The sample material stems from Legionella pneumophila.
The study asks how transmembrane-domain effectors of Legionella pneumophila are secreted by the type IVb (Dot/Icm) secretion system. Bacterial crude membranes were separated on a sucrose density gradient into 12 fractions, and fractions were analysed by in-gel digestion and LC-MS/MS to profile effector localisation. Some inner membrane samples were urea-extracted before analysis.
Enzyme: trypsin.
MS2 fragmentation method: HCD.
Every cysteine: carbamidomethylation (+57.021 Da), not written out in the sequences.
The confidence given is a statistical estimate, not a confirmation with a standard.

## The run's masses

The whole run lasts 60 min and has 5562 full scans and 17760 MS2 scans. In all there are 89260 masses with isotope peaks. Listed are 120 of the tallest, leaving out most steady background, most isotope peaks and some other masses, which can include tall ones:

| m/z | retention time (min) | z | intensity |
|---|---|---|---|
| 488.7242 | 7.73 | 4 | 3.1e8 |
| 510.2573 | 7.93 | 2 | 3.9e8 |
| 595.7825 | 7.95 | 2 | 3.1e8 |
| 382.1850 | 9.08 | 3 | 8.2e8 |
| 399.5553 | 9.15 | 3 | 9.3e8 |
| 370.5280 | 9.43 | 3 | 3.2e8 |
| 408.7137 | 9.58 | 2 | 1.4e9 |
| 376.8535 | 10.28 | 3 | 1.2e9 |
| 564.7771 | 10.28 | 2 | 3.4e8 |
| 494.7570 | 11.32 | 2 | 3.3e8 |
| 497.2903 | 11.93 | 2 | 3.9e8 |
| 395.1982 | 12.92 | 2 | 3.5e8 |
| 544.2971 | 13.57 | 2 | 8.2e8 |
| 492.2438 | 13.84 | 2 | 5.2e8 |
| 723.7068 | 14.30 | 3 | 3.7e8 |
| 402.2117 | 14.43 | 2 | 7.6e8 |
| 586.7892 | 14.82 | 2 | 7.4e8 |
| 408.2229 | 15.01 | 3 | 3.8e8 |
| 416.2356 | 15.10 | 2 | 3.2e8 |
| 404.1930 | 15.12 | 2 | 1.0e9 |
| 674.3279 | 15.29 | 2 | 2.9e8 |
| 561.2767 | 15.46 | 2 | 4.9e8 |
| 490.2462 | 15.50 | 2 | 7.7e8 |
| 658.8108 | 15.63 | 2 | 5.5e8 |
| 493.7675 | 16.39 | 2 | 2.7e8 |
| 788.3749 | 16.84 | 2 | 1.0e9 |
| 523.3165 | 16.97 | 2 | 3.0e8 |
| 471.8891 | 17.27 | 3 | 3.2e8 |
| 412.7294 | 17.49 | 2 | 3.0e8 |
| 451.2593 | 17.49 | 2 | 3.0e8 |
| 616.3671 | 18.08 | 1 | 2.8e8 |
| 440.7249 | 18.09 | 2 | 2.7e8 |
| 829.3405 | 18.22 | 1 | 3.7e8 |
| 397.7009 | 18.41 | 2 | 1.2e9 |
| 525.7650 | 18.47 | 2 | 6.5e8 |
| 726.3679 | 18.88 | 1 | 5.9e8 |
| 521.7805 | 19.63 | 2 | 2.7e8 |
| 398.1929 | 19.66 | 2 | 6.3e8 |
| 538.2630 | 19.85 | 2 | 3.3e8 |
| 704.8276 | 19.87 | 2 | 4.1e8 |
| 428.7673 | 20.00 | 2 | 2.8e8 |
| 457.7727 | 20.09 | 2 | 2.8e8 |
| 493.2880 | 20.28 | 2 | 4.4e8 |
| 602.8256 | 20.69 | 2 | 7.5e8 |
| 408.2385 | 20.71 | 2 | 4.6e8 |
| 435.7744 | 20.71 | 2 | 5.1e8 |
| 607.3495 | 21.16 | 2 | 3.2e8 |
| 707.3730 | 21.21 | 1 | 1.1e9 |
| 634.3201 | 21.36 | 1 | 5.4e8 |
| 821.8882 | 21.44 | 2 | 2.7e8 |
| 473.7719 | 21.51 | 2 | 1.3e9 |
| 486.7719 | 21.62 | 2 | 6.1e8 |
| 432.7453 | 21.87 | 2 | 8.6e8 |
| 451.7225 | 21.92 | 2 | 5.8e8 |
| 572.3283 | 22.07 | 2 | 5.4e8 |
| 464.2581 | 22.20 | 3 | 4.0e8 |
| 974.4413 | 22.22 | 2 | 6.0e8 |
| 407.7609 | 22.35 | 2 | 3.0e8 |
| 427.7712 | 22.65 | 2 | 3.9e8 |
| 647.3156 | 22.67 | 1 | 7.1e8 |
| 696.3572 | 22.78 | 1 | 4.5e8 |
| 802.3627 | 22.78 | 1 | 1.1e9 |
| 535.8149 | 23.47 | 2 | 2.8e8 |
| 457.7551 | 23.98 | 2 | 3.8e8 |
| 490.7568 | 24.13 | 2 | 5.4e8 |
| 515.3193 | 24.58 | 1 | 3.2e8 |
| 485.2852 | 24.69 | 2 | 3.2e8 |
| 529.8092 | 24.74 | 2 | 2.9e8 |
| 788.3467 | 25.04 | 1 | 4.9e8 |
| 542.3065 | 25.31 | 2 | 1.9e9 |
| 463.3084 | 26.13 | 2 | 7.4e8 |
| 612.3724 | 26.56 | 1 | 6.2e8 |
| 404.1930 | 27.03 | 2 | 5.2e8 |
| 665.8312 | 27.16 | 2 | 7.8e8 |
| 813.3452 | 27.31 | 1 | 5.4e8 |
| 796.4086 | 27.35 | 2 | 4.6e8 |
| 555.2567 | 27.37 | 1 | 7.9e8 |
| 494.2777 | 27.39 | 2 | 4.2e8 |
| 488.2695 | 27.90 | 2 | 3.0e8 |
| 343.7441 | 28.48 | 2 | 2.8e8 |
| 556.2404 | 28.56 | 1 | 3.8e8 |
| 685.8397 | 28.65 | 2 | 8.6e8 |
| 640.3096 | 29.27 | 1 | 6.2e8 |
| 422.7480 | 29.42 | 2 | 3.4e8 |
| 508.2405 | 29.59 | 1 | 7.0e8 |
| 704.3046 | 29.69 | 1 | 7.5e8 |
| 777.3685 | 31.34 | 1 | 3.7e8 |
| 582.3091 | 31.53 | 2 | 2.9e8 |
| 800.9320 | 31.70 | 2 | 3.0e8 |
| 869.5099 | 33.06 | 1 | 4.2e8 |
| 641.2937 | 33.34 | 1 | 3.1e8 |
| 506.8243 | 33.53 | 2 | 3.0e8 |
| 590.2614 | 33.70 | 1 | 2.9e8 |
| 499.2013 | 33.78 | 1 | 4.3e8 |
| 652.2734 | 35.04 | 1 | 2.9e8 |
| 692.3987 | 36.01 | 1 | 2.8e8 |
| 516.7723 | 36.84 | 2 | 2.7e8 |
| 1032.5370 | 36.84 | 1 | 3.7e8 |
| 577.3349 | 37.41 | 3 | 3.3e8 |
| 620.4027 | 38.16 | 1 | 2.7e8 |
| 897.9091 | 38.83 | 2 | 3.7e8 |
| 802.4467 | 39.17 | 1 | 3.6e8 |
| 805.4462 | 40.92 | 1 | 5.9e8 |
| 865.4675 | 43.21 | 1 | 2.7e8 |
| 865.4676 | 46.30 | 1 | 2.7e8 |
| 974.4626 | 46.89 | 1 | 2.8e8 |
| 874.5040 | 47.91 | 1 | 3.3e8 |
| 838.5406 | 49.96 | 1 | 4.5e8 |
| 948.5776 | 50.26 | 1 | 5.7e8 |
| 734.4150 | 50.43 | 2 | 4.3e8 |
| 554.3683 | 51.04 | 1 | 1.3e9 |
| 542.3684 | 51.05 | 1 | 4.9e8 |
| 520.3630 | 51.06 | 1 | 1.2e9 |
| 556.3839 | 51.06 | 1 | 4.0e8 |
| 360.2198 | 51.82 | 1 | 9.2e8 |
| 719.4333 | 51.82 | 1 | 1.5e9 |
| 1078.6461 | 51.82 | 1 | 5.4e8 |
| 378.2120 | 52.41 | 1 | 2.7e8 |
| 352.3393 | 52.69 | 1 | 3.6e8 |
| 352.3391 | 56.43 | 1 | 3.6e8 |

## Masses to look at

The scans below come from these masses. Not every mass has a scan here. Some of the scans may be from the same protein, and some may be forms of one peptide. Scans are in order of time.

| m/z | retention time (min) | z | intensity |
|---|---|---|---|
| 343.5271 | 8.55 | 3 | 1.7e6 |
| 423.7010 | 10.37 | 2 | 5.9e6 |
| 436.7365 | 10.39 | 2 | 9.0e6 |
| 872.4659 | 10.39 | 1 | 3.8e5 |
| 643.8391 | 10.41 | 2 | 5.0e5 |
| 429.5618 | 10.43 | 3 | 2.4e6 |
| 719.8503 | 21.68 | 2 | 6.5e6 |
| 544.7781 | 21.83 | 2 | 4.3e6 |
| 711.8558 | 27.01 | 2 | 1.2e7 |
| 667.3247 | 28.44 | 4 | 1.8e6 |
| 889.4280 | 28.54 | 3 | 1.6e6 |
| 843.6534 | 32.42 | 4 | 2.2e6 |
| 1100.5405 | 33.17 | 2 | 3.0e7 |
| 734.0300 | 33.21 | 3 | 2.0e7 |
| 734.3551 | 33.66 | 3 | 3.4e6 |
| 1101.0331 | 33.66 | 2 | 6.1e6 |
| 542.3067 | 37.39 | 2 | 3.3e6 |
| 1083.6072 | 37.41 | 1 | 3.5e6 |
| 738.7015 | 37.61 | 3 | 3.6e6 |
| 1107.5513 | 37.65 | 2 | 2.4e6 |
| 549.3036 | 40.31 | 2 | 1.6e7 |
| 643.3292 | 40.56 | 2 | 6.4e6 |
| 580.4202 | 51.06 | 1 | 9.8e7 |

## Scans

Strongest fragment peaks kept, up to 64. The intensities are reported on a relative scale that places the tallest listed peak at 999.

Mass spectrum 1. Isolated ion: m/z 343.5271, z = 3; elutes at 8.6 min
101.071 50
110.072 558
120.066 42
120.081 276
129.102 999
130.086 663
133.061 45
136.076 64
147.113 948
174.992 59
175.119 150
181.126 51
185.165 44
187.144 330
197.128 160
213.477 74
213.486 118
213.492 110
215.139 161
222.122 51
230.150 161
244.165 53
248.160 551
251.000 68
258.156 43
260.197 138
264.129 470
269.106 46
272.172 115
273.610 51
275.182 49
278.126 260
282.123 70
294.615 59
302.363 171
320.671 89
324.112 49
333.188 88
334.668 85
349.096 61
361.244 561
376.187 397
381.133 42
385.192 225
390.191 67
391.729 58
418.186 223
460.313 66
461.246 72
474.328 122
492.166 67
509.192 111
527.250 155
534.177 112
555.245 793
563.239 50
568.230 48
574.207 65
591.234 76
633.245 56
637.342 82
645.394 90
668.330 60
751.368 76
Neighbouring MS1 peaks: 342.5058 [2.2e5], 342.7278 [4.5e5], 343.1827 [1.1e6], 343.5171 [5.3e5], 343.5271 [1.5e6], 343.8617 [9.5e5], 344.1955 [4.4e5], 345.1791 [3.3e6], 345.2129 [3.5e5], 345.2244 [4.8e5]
Annotated peaks:
147.113	y1 +K
260.197	y2 +I
361.244	y3 +T
181.126	y3(2+)
474.328	y4 +I
258.156	b2 +RT
418.186	b3 +C
555.245	b4 +H
278.126	b4(2+)
668.330	b5 +I
334.668	b5(2+)
385.192	b6(2+) +T
129.102	y1-18
130.086	y1-17
751.368	b6-18
376.187	b6-18(2+)
390.191	a3
527.250	a4
187.144	internal-IT-28
197.128	internal-IT-18
215.139	internal-IT
110.072	Imm-H
What it could be:
#1 RTCHITIK [high, 99%]
Source protein: Large ribosomal subunit protein uL22 (rplV, Q5ZYN8)

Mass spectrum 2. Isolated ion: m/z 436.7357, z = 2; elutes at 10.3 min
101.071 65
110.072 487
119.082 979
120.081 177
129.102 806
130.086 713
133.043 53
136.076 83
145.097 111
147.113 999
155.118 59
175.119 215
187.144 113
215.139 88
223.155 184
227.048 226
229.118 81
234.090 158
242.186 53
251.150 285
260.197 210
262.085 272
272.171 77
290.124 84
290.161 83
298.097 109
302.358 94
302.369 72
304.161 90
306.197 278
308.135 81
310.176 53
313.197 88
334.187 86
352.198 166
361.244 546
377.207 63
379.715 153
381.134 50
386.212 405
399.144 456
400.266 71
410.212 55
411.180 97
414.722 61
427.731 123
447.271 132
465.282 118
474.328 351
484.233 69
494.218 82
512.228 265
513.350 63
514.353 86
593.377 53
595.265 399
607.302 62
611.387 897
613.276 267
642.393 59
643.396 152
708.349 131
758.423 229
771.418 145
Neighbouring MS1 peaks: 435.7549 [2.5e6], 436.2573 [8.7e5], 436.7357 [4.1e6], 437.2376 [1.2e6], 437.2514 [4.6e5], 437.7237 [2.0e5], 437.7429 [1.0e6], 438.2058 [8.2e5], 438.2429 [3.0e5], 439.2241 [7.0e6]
Compared with scan 1, this peptide measures about 156.10 Da lighter. Recurring here: scan 1's y1, y2, y3 and y4. Shifted by that mass: that scan's b3 to 262.085 (b2 here), b4 to 399.144 (b3 here), b5 to 512.228 (b4 here).
Annotated peaks:
147.113	y1 +K
260.197	y2 +I
361.244	y3 +T
474.328	y4 +I
611.387	y5 +H
306.197	y5(2+)
771.418	y6 +C
386.212	y6(2+)
262.085	b2 +TC
399.144	b3 +H
512.228	b4 +I
613.276	b5 +T
129.102	y1-18
130.086	y1-17
242.186	y2-18
593.377	y5-18
377.207	y6-18(2+)
381.134	b3-18
494.218	b4-18
595.265	b5-18
708.349	b6-18
234.090	a2
484.233	a4
427.731	precursor-18(2+)
187.144	internal-IT-28
215.139	internal-IT
223.155	internal-HI-28
251.150	internal-HI
298.097	internal-CH
334.187	internal-HIT-18
352.198	internal-HIT
411.180	internal-CHI
465.282	internal-HITI
110.072	Imm-H
133.043	Imm-C(cam)
What it could be:
#1 TCHITIK [high, 99%]
Source protein: Large ribosomal subunit protein uL22 (rplV, Q5ZYN8)

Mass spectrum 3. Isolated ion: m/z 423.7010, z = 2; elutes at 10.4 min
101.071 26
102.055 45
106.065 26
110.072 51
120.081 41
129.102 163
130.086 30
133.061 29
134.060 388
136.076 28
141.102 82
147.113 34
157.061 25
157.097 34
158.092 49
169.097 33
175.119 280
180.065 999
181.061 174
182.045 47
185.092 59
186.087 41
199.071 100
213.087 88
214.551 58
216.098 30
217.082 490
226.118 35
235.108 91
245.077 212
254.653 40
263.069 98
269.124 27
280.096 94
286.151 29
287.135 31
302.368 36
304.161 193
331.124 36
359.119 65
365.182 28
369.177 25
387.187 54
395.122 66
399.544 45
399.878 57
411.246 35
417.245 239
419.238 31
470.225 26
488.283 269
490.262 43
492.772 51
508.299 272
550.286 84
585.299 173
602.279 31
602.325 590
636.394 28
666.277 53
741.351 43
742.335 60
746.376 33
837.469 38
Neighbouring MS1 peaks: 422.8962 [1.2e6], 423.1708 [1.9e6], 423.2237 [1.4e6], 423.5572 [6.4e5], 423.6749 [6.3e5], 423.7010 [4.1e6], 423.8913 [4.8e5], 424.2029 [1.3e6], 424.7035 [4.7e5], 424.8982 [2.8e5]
Annotated peaks:
175.119	y1 +R
304.161	y2 +E
417.245	y3 +L
488.283	y4 +A
602.325	y5 +N
245.077	b2 +DE
359.119	b3 +N
158.092	y1-17
286.151	y2-18
287.135	y2-17
585.299	y5-17
217.082	a2
331.124	a3
102.055	Imm-E
What it could be:
#1 DENALER [high, 99%]
Source protein: DotC (dotC, A0A128XJK1)

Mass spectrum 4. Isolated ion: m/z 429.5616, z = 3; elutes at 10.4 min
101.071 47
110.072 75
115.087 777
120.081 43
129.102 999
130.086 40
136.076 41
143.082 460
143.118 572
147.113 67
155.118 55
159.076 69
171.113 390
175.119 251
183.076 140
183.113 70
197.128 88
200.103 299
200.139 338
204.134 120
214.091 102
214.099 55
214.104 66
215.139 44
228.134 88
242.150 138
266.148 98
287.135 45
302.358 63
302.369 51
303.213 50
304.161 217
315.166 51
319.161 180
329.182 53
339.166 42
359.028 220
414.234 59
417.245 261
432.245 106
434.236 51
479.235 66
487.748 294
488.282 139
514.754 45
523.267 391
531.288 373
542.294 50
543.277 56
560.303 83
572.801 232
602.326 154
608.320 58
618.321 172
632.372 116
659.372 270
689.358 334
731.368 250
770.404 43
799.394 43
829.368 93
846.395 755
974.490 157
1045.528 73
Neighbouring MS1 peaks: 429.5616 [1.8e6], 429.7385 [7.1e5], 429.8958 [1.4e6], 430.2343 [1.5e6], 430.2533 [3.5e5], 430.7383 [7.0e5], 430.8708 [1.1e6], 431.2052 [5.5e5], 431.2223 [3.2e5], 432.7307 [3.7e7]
Compared with scan 3, this peptide measures about 440.28 Da heavier. Recurring here: that scan's y1, y2, y3, y4 and y5. Moved by the same mass: that scan's b3 to 799.394 (b8 here).
Annotated peaks:
175.119	y1 +R
304.161	y2 +E
417.245	y3 +L
488.282	y4 +A
602.326	y5 +N
731.368	y6 +E
846.395	y7 +D
974.490	y8 +K
487.748	y8(2+)
1045.528	y9 +A
523.267	y9(2+)
572.801	y10(2+) +V
608.320	y11(2+) +A
143.082	b2 +AA
242.150	b3 +V
799.394	b8
287.135	y2-17
829.368	y7-17
479.235	y8-17(2+)
514.754	y9-17(2+)
115.087	a2
143.118	internal-AV-28
171.113	internal-AV
200.139	internal-AK
315.166	internal-AKD
414.234	internal-VAKD
What it could be:
#1 AAVAKDENALER [high, 99%]
Source protein: DotC (dotC, A0A128XJK1)

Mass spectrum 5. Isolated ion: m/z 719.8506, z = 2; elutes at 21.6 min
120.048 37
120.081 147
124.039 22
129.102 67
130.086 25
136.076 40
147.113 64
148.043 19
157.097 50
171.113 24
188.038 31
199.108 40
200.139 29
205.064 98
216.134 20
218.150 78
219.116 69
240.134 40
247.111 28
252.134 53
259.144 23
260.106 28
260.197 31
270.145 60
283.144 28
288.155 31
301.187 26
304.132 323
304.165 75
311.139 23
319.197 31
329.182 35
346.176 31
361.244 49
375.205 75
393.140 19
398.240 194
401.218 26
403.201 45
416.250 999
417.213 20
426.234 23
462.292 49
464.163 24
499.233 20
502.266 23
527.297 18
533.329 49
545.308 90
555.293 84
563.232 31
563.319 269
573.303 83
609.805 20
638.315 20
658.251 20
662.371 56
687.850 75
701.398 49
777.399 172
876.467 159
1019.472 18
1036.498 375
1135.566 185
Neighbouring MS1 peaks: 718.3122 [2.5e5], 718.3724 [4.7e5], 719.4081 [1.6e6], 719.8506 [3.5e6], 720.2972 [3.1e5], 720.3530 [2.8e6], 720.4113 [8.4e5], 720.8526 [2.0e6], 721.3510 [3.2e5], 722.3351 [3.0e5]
Annotated peaks:
147.113	y1 +K
260.197	y2 +L
361.244	y3 +T
462.292	y4 +T
533.329	y5 +A
662.371	y6 +E
777.399	y7 +D
876.467	y8 +V
1036.498	y9 +C
1135.566	y10 +V
157.097	b2 +VG
304.132	b3 +M[+15.9949]
403.201	b4 +V
563.232	b5 +C
130.086	y1-17
1019.472	y9-17
240.134	b3-64
499.233	b5-64
129.102	a2
375.205	a4
687.850	precursor-64(2+)
464.163	internal-GM[+15.9949]VC
What it could be:
#1 VGM[+15.9949]VCVDEATTLK [high, 99%]
Source protein: Large ribosomal subunit protein uL22 (rplV, Q5ZYN8)

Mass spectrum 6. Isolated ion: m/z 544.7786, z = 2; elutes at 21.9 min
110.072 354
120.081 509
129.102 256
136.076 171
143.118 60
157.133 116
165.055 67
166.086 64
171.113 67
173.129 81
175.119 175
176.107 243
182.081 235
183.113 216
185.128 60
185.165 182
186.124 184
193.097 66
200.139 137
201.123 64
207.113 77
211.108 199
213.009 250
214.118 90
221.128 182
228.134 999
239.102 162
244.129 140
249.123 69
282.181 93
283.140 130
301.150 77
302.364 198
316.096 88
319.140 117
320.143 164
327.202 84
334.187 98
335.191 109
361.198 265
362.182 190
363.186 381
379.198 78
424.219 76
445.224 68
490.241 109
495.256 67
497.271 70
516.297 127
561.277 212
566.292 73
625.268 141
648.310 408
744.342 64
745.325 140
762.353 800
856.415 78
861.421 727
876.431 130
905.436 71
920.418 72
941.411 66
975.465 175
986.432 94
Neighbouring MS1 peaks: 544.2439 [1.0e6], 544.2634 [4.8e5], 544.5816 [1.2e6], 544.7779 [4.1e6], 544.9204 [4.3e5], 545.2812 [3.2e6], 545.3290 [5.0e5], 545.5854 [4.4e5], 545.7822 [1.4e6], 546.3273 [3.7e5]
Annotated peaks:
175.119	y1 +R
361.198	y2 +W
490.241	y3 +E
561.277	y4 +A
648.310	y5 +S
762.353	y6 +N
861.421	y7 +V
975.465	y8 +N
228.134	b2 +LN
327.202	b3 +V
744.342	y6-18
745.325	y6-17
211.108	b2-17
424.219	b4-17
200.139	a2
186.124	internal-NV-28
214.118	internal-NV
283.140	internal-VNS-18
301.150	internal-VNS
What it could be:
#1 LNVNSAEWR [high, 99%]
Source protein: DotC (dotC, A0A128XJK1)

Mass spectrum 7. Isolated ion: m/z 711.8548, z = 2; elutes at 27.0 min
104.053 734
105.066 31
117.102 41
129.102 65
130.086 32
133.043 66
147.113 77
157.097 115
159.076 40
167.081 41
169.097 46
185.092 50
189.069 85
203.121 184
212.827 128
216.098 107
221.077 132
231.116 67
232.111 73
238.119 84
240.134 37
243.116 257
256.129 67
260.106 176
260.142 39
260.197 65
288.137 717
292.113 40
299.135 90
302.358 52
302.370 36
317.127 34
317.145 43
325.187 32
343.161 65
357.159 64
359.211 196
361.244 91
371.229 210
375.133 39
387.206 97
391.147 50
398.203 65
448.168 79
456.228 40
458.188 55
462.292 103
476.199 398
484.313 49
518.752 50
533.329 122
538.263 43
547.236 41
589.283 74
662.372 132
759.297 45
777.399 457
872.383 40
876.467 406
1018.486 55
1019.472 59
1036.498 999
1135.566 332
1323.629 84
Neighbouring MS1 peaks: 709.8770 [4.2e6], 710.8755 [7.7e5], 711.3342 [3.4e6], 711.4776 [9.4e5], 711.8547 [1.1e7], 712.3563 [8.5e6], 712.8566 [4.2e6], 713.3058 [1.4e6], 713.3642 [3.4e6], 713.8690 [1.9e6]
Against scan 5, the neutral mass is about 15.99 Da lighter. Recurring here: scan 5's y3, y4, y5, y6, y7, y8, y9 and y10. Moved by the same mass: scan 5's b3 to 288.137, b4 to 387.206, b5 to 547.236.
Annotated peaks:
147.113	y1 +K
260.197	y2 +L
361.244	y3 +T
462.292	y4 +T
533.329	y5 +A
662.372	y6 +E
777.399	y7 +D
876.467	y8 +V
1036.498	y9 +C
518.752	y9(2+)
1135.566	y10 +V
1323.629	y12 +GM
157.097	b2 +VG
288.137	b3 +M
387.206	b4 +V
547.236	b5 +C
130.086	y1-17
1018.486	y9-18
1019.472	y9-17
129.102	a2
260.142	a3
359.211	a4
189.069	internal-GM
203.121	internal-MV-28
231.116	internal-MV
232.111	internal-VC-28
260.106	internal-VC
375.133	internal-CVD
391.147	internal-MVC
448.168	internal-GMVC
104.053	Imm-M
133.043	Imm-C(cam)
What it could be:
#1 VGMVCVDEATTLK [high, 99%]
Source protein: Large ribosomal subunit protein uL22 (rplV, Q5ZYN8)

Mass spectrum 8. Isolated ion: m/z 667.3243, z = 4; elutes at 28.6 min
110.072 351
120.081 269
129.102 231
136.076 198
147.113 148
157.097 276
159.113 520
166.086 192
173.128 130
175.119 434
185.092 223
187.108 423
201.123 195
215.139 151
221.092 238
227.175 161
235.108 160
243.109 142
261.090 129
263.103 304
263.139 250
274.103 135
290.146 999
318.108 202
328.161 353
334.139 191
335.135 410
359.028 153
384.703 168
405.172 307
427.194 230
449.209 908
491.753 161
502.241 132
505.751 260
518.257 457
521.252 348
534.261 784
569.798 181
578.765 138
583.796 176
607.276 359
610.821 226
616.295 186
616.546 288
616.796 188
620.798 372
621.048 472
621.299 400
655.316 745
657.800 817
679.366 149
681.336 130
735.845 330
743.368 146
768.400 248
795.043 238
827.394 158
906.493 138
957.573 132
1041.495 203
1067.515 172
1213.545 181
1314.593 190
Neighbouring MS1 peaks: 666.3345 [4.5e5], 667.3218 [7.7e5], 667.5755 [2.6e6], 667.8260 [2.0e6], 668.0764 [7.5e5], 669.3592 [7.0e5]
Annotated peaks:
175.119	y1 +R
290.146	y2 +D
405.172	y3 +D
518.257	y4 +I
655.316	y5 +H
328.161	y5(2+)
768.400	y6 +I
384.703	y6(2+)
1041.495	y9 +GSE
521.252	y9(2+)
578.765	y10(2+) +D
1213.545	y11 +G
607.276	y11(2+)
1314.593	y12 +T
657.800	y12(2+)
735.845	y14(2+) +GV
795.043	y22(3+)
827.394	y23(3+) +P
620.798	y23(4+)
187.108	b2 +VS
159.113	a2
129.102	internal-GV-28
157.097	internal-GV
173.128	internal-VT-28
185.092	internal-SP
201.123	internal-VT
263.139	internal-YV
274.103	internal-TGD
681.336	internal-PPYVSH
110.072	Imm-H
136.076	Imm-Y
621.048	y23(4+) M+1
621.299	y23(4+) M+2
What it could be:
#1 VSPPYVSHTDLGVTGDGSEIHIDDR [high, 99%]
Source protein: DotC (dotC, A0A128XJK1)

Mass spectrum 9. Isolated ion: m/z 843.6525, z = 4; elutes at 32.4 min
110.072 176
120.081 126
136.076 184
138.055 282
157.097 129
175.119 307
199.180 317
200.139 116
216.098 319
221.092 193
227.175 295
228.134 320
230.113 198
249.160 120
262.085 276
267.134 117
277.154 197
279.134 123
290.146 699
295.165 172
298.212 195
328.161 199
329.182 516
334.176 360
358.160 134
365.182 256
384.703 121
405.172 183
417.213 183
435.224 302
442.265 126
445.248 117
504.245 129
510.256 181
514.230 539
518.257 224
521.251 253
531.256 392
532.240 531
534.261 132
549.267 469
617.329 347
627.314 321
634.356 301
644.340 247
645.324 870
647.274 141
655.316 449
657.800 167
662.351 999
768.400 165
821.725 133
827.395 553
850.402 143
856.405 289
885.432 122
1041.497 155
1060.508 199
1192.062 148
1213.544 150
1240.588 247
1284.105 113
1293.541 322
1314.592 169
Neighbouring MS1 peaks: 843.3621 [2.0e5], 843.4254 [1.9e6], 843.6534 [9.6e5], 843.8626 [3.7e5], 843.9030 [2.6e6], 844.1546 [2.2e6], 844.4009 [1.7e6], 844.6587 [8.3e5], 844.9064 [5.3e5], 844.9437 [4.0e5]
Against scan 8, this peptide measures about 705.31 Da heavier. The peaks in common include that scan's y6, y6(2+), y9, y9(2+), y11, y12, y12(2+) and y23(3+).
Annotated peaks:
175.119	y1 +R
290.146	y2 +D
405.172	y3 +D
518.257	y4 +I
655.316	y5 +H
328.161	y5(2+)
768.400	y6 +I
384.703	y6(2+)
1041.497	y9 +GSE
521.251	y9(2+)
1213.544	y11 +GD
1314.592	y12 +T
657.800	y12(2+)
1192.062	y22(2+)
1240.588	y23(2+) +P
827.395	y23(3+)
1284.105	y24(2+) +S
856.405	y24(3+)
227.175	b2 +LL
298.212	b3 +A
445.248	b4 +M[+15.9949]
199.180	a2
110.072	Imm-H
136.076	Imm-Y
What it could be:
#1 LLAM[+15.9949]NM[+15.9949]VSPPYVSHTDLGVTGDGSEIHIDDR [high, 99%]
Source protein: DotC (dotC, A0A128XJK1)

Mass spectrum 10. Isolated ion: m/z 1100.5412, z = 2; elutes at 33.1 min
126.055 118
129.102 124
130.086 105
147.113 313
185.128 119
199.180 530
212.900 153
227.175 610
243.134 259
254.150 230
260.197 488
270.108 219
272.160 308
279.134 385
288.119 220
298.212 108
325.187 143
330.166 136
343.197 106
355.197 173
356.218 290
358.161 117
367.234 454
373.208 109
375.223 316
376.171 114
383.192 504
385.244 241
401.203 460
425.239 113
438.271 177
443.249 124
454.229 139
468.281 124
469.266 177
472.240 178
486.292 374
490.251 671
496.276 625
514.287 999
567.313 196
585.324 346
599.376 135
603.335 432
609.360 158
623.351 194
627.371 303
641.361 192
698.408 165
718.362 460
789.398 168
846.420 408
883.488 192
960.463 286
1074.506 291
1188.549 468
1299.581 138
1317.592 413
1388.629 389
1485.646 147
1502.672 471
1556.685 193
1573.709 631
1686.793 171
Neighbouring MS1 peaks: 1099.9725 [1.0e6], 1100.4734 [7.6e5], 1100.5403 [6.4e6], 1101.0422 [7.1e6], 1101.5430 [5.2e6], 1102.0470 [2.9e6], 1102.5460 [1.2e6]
Annotated peaks:
147.113	y1 +K
260.197	y2 +L
375.223	y3 +D
490.251	y4 +D
603.335	y5 +I
718.362	y6 +D
789.398	y7 +A
846.420	y8 +G
960.463	y9 +N
1074.506	y10 +N
1188.549	y11 +N
1317.592	y12 +E
1388.629	y13 +A
1502.672	y14 +N
1573.709	y15 +A
1686.793	y16 +I
227.175	b2 +LL
356.218	b3 +E
443.249	b4 +S
514.287	b5 +A
627.371	b6 +I
698.408	b7 +A
883.488	b9 +NA
129.102	y1-18
130.086	y1-17
472.240	y4-18
585.324	y5-18
1299.581	y12-18
1485.646	y14-17
1556.685	y15-17
425.239	b4-18
496.276	b5-18
609.360	b6-18
199.180	a2
486.292	a5
599.376	a6
185.128	internal-AI
243.134	internal-LE
254.150	internal-SAI-18
270.108	internal-ESA-18
272.160	internal-SAI
288.119	internal-ESA
330.166	internal-LES
343.197	internal-SAIA
401.203	internal-LESA
What it could be:
#1 LLESAIANAENNNGADIDDLK [high, 99%]
Source protein: Large ribosomal subunit protein uL22 (rplV, Q5ZYN8)

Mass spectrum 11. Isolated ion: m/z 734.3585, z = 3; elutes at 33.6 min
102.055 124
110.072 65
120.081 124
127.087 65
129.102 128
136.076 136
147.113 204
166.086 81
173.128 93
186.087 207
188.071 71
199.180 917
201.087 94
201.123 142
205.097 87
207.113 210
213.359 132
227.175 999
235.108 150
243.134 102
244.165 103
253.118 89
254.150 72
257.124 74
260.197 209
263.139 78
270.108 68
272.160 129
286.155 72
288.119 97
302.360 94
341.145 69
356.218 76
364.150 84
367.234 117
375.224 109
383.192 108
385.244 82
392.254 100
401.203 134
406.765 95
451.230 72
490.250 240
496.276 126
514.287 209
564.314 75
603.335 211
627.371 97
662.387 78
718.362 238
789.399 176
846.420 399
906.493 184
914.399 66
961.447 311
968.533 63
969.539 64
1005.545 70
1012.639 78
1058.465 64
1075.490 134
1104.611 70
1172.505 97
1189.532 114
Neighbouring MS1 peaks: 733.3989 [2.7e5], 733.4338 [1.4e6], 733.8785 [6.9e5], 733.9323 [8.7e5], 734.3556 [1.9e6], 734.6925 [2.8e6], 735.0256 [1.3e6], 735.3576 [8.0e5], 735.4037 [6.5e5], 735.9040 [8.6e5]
Relative to scan 10, this peptide measures about 0.99 Da heavier. Shared peaks include that scan's y1, y2, y3, y4, y5, y6, y7 and y8. Shifted by that mass: that scan's y9 to 961.447, y10 to 1075.490, y11 to 1189.532.
Annotated peaks:
147.113	y1 +K
260.197	y2 +L
375.224	y3 +D
490.250	y4 +D
603.335	y5 +I
718.362	y6 +D
789.399	y7 +A
846.420	y8 +G
961.447	y9 +N[+0.9840]
1075.490	y10 +N
1189.532	y11 +N
227.175	b2 +LL
356.218	b3 +E
514.287	b5 +SA
627.371	b6 +I
129.102	y1-18
1058.465	y10-17
1172.505	y11-17
496.276	b5-18
199.180	a2
186.087	internal-AN
201.087	internal-AE
243.134	internal-LE
254.150	internal-SAI-18
257.124	internal-ANA
270.108	internal-ESA-18
272.160	internal-SAI
288.119	internal-ESA
401.203	internal-LESA
102.055	Imm-E
What it could be:
#1 LLESAIANAENNN[+0.9840]GADIDDLK [high, 99%]
Source protein: Large ribosomal subunit protein uL22 (rplV, Q5ZYN8)

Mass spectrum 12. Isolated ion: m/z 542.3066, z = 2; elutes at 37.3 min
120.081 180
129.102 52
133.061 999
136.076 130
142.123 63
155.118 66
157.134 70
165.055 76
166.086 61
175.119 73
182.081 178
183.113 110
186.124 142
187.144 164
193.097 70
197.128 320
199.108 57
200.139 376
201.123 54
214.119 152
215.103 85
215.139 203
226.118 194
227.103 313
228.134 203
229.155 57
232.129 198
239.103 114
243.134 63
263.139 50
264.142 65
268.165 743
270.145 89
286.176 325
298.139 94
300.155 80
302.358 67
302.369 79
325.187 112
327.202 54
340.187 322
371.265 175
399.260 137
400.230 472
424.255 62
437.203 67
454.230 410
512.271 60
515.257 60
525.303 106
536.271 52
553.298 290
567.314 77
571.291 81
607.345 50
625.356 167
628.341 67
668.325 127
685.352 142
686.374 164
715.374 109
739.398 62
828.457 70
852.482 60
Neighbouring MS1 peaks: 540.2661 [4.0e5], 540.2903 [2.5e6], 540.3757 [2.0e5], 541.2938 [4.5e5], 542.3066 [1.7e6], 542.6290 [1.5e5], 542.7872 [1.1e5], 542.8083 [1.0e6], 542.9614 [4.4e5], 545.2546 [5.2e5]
Annotated peaks:
133.061	y1 +N
232.129	y2 +V
685.352	y6
215.139	b2 +IT
286.176	b3 +A
399.260	b4 +L
625.356	b6 +PE
852.482	b8 +LN
214.119	y2-18
215.103	y2-17
668.325	y6-17
197.128	b2-18
268.165	b3-18
607.345	b6-18
187.144	a2
371.265	a4
327.202	internal-LNV
340.187	internal-LPE
454.230	internal-PELN
553.298	internal-PELNV
What it could be:
#1 ITALPELNVN [high, 99%]
Source protein: DotC (dotC, A0A128XJK1)

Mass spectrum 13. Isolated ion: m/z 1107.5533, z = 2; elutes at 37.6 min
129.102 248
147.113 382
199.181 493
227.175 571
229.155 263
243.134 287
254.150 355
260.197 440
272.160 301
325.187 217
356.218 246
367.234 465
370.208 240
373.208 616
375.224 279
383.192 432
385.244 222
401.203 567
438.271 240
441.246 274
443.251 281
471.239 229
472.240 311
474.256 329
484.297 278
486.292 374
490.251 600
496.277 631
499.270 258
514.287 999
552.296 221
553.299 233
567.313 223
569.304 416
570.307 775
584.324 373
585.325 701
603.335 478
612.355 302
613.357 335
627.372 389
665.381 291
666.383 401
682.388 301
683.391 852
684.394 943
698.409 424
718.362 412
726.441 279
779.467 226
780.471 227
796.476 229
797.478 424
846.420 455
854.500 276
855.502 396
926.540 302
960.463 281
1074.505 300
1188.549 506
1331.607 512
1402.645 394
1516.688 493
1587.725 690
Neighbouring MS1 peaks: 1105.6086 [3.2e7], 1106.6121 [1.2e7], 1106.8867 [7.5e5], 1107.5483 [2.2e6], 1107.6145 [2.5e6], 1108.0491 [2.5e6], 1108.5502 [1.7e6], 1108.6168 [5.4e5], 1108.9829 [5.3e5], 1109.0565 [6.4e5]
Compared with scan 10, the neutral mass is about 14.02 Da heavier. The peaks in common include that scan's y3, y4, y5, y6, y8, y9, y10 and y11. Shifted by that mass: that scan's y12 to 1331.607, y13 to 1402.645, y14 to 1516.688, y15 to 1587.725.
Annotated peaks:
147.113	y1 +K
260.197	y2 +L
375.224	y3 +D
490.251	y4 +D
603.335	y5 +I
718.362	y6 +D
846.420	y8 +GA
960.463	y9 +N
1074.505	y10 +N
1188.549	y11 +N
1331.607	y12 +E[+14.0157]
1402.645	y13 +A
1516.688	y14 +N
1587.725	y15 +A
227.175	b2 +LL
356.218	b3 +E
443.251	b4 +S
514.287	b5 +A
627.372	b6 +I
698.409	b7 +A
129.102	y1-18
472.240	y4-18
585.325	y5-18
496.277	b5-18
199.181	a2
486.292	a5
243.134	internal-LE
254.150	internal-SAI-18
272.160	internal-SAI
370.208	internal-AIAN
401.203	internal-LESA
What it could be:
#1 LLESAIANAE[+14.0157]NNNGADIDDLK [fairly high, 90%]
Source protein: Large ribosomal subunit protein uL22 (rplV, Q5ZYN8)

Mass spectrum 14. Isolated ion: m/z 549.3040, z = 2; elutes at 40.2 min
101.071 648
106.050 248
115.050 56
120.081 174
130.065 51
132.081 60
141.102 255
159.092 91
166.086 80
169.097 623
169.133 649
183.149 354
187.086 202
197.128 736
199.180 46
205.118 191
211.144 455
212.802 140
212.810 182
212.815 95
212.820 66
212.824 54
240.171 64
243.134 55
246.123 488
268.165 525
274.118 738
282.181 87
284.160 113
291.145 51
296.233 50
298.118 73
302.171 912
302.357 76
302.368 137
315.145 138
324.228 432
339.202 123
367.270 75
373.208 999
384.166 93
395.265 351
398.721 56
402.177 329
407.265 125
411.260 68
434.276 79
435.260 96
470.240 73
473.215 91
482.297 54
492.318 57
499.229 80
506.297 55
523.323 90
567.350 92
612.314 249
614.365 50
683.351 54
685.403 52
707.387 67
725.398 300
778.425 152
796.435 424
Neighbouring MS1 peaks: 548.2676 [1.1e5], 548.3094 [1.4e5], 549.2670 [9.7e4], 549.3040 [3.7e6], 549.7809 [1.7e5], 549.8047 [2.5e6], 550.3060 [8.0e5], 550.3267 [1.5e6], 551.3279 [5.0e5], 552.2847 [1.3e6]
Annotated peaks:
106.050	y1 +S
205.118	y2 +V
302.171	y3 +P
373.208	y4 +A
274.118	b2 +SW
402.177	b3 +Q
499.229	b4 +P
612.314	b5 +I
725.398	b6 +I
796.435	b7 +A
284.160	y3-18
384.166	b3-18
707.387	b6-18
778.425	b7-18
246.123	a2
268.165	internal-APV
282.181	internal-IAP
324.228	internal-PII
339.202	internal-QPI
395.265	internal-PIIA
492.318	internal-PIIAP
101.071	Imm-Q
159.092	Imm-W
What it could be:
#1 SWQPIIAPVS [high, 99%]
Source protein: DotC (dotC, A0A128XJK1)

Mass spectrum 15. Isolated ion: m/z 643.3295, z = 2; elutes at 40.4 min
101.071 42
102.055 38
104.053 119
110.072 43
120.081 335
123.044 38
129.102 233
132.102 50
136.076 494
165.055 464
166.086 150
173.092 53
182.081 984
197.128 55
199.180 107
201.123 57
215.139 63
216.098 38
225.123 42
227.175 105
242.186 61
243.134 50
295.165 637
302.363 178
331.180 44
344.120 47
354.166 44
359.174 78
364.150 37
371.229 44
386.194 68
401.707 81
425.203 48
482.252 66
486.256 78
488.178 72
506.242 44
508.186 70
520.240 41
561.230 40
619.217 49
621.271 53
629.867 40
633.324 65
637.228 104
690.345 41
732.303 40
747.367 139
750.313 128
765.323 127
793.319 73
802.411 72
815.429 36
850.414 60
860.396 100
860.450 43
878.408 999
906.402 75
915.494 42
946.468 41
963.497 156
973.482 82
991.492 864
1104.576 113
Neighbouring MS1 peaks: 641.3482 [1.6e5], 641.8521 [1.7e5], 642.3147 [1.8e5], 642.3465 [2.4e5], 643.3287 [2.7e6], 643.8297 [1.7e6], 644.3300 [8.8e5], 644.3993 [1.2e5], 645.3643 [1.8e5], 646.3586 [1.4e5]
Annotated peaks:
182.081	y1 +Y
295.165	y2 +L
242.186	b2 +IK
371.229	b3 +E
486.256	b4 +D
633.324	b5 +F
690.345	b6 +G
747.367	b7 +G
878.408	b8 +M
991.492	b9 +I
1104.576	b10 +L
860.396	b8-18
973.482	b9-18
850.414	a8
963.497	a9
199.180	internal-IL-28
227.175	internal-IL
359.174	internal-GGMI
520.240	internal-KEDF
102.055	Imm-E
104.053	Imm-M
120.081	Imm-F
136.076	Imm-Y
What it could be:
#1 IKEDFGGMILY [high, 99%]
Source protein: DotC (dotC, A0A128XJK1)

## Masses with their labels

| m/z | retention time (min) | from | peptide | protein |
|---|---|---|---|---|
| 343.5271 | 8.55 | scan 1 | RTCHITIK | rplV |
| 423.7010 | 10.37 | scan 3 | DENALER | dotC |
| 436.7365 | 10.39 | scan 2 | TCHITIK | rplV |
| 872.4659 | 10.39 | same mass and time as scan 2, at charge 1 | TCHITIK | rplV |
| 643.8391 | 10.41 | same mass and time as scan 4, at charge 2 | AAVAKDENALER | dotC |
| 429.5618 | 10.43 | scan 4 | AAVAKDENALER | dotC |
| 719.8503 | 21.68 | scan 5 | VGM[+15.9949]VCVDEATTLK | rplV |
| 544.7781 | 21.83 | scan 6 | LNVNSAEWR | dotC |
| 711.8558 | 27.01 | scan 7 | VGMVCVDEATTLK | rplV |
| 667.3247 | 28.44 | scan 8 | VSPPYVSHTDLGVTGDGSEIHIDDR | dotC |
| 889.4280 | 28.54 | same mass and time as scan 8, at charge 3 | VSPPYVSHTDLGVTGDGSEIHIDDR | dotC |
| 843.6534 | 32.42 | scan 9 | LLAM[+15.9949]NM[+15.9949]VSPPYVSHTDLGVTGDGSEIHIDDR | dotC |
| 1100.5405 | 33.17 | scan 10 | LLESAIANAENNNGADIDDLK | rplV |
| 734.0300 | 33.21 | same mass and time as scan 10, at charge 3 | LLESAIANAENNNGADIDDLK | rplV |
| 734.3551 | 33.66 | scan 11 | LLESAIANAENNN[+0.9840]GADIDDLK | rplV |
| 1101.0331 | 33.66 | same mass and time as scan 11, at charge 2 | LLESAIANAENNN[+0.9840]GADIDDLK | rplV |
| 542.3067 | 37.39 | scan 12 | ITALPELNVN | dotC |
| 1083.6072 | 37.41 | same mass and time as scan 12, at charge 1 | ITALPELNVN | dotC |
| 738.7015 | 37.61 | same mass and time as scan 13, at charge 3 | LLESAIANAE[+14.0157]NNNGADIDDLK | rplV |
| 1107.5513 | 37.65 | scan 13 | LLESAIANAE[+14.0157]NNNGADIDDLK | rplV |
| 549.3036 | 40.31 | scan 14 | SWQPIIAPVS | dotC |
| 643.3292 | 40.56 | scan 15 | IKEDFGGMILY | dotC |
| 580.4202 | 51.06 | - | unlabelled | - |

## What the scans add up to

- Scans 1, 2, 5, 7, 10, 11 and 13: 4 peptides of Large ribosomal subunit protein uL22 (rplV, Q5ZYN8). These scans cover residues 51-84 and 100-107 of its 112 residues.
- Scans 3, 4, 6, 8, 9, 12, 14 and 15: 8 peptides of DotC (dotC, A0A128XJK1). These scans cover residues 202-212, 215-245, 249-275 and 294-303 of its 303 residues.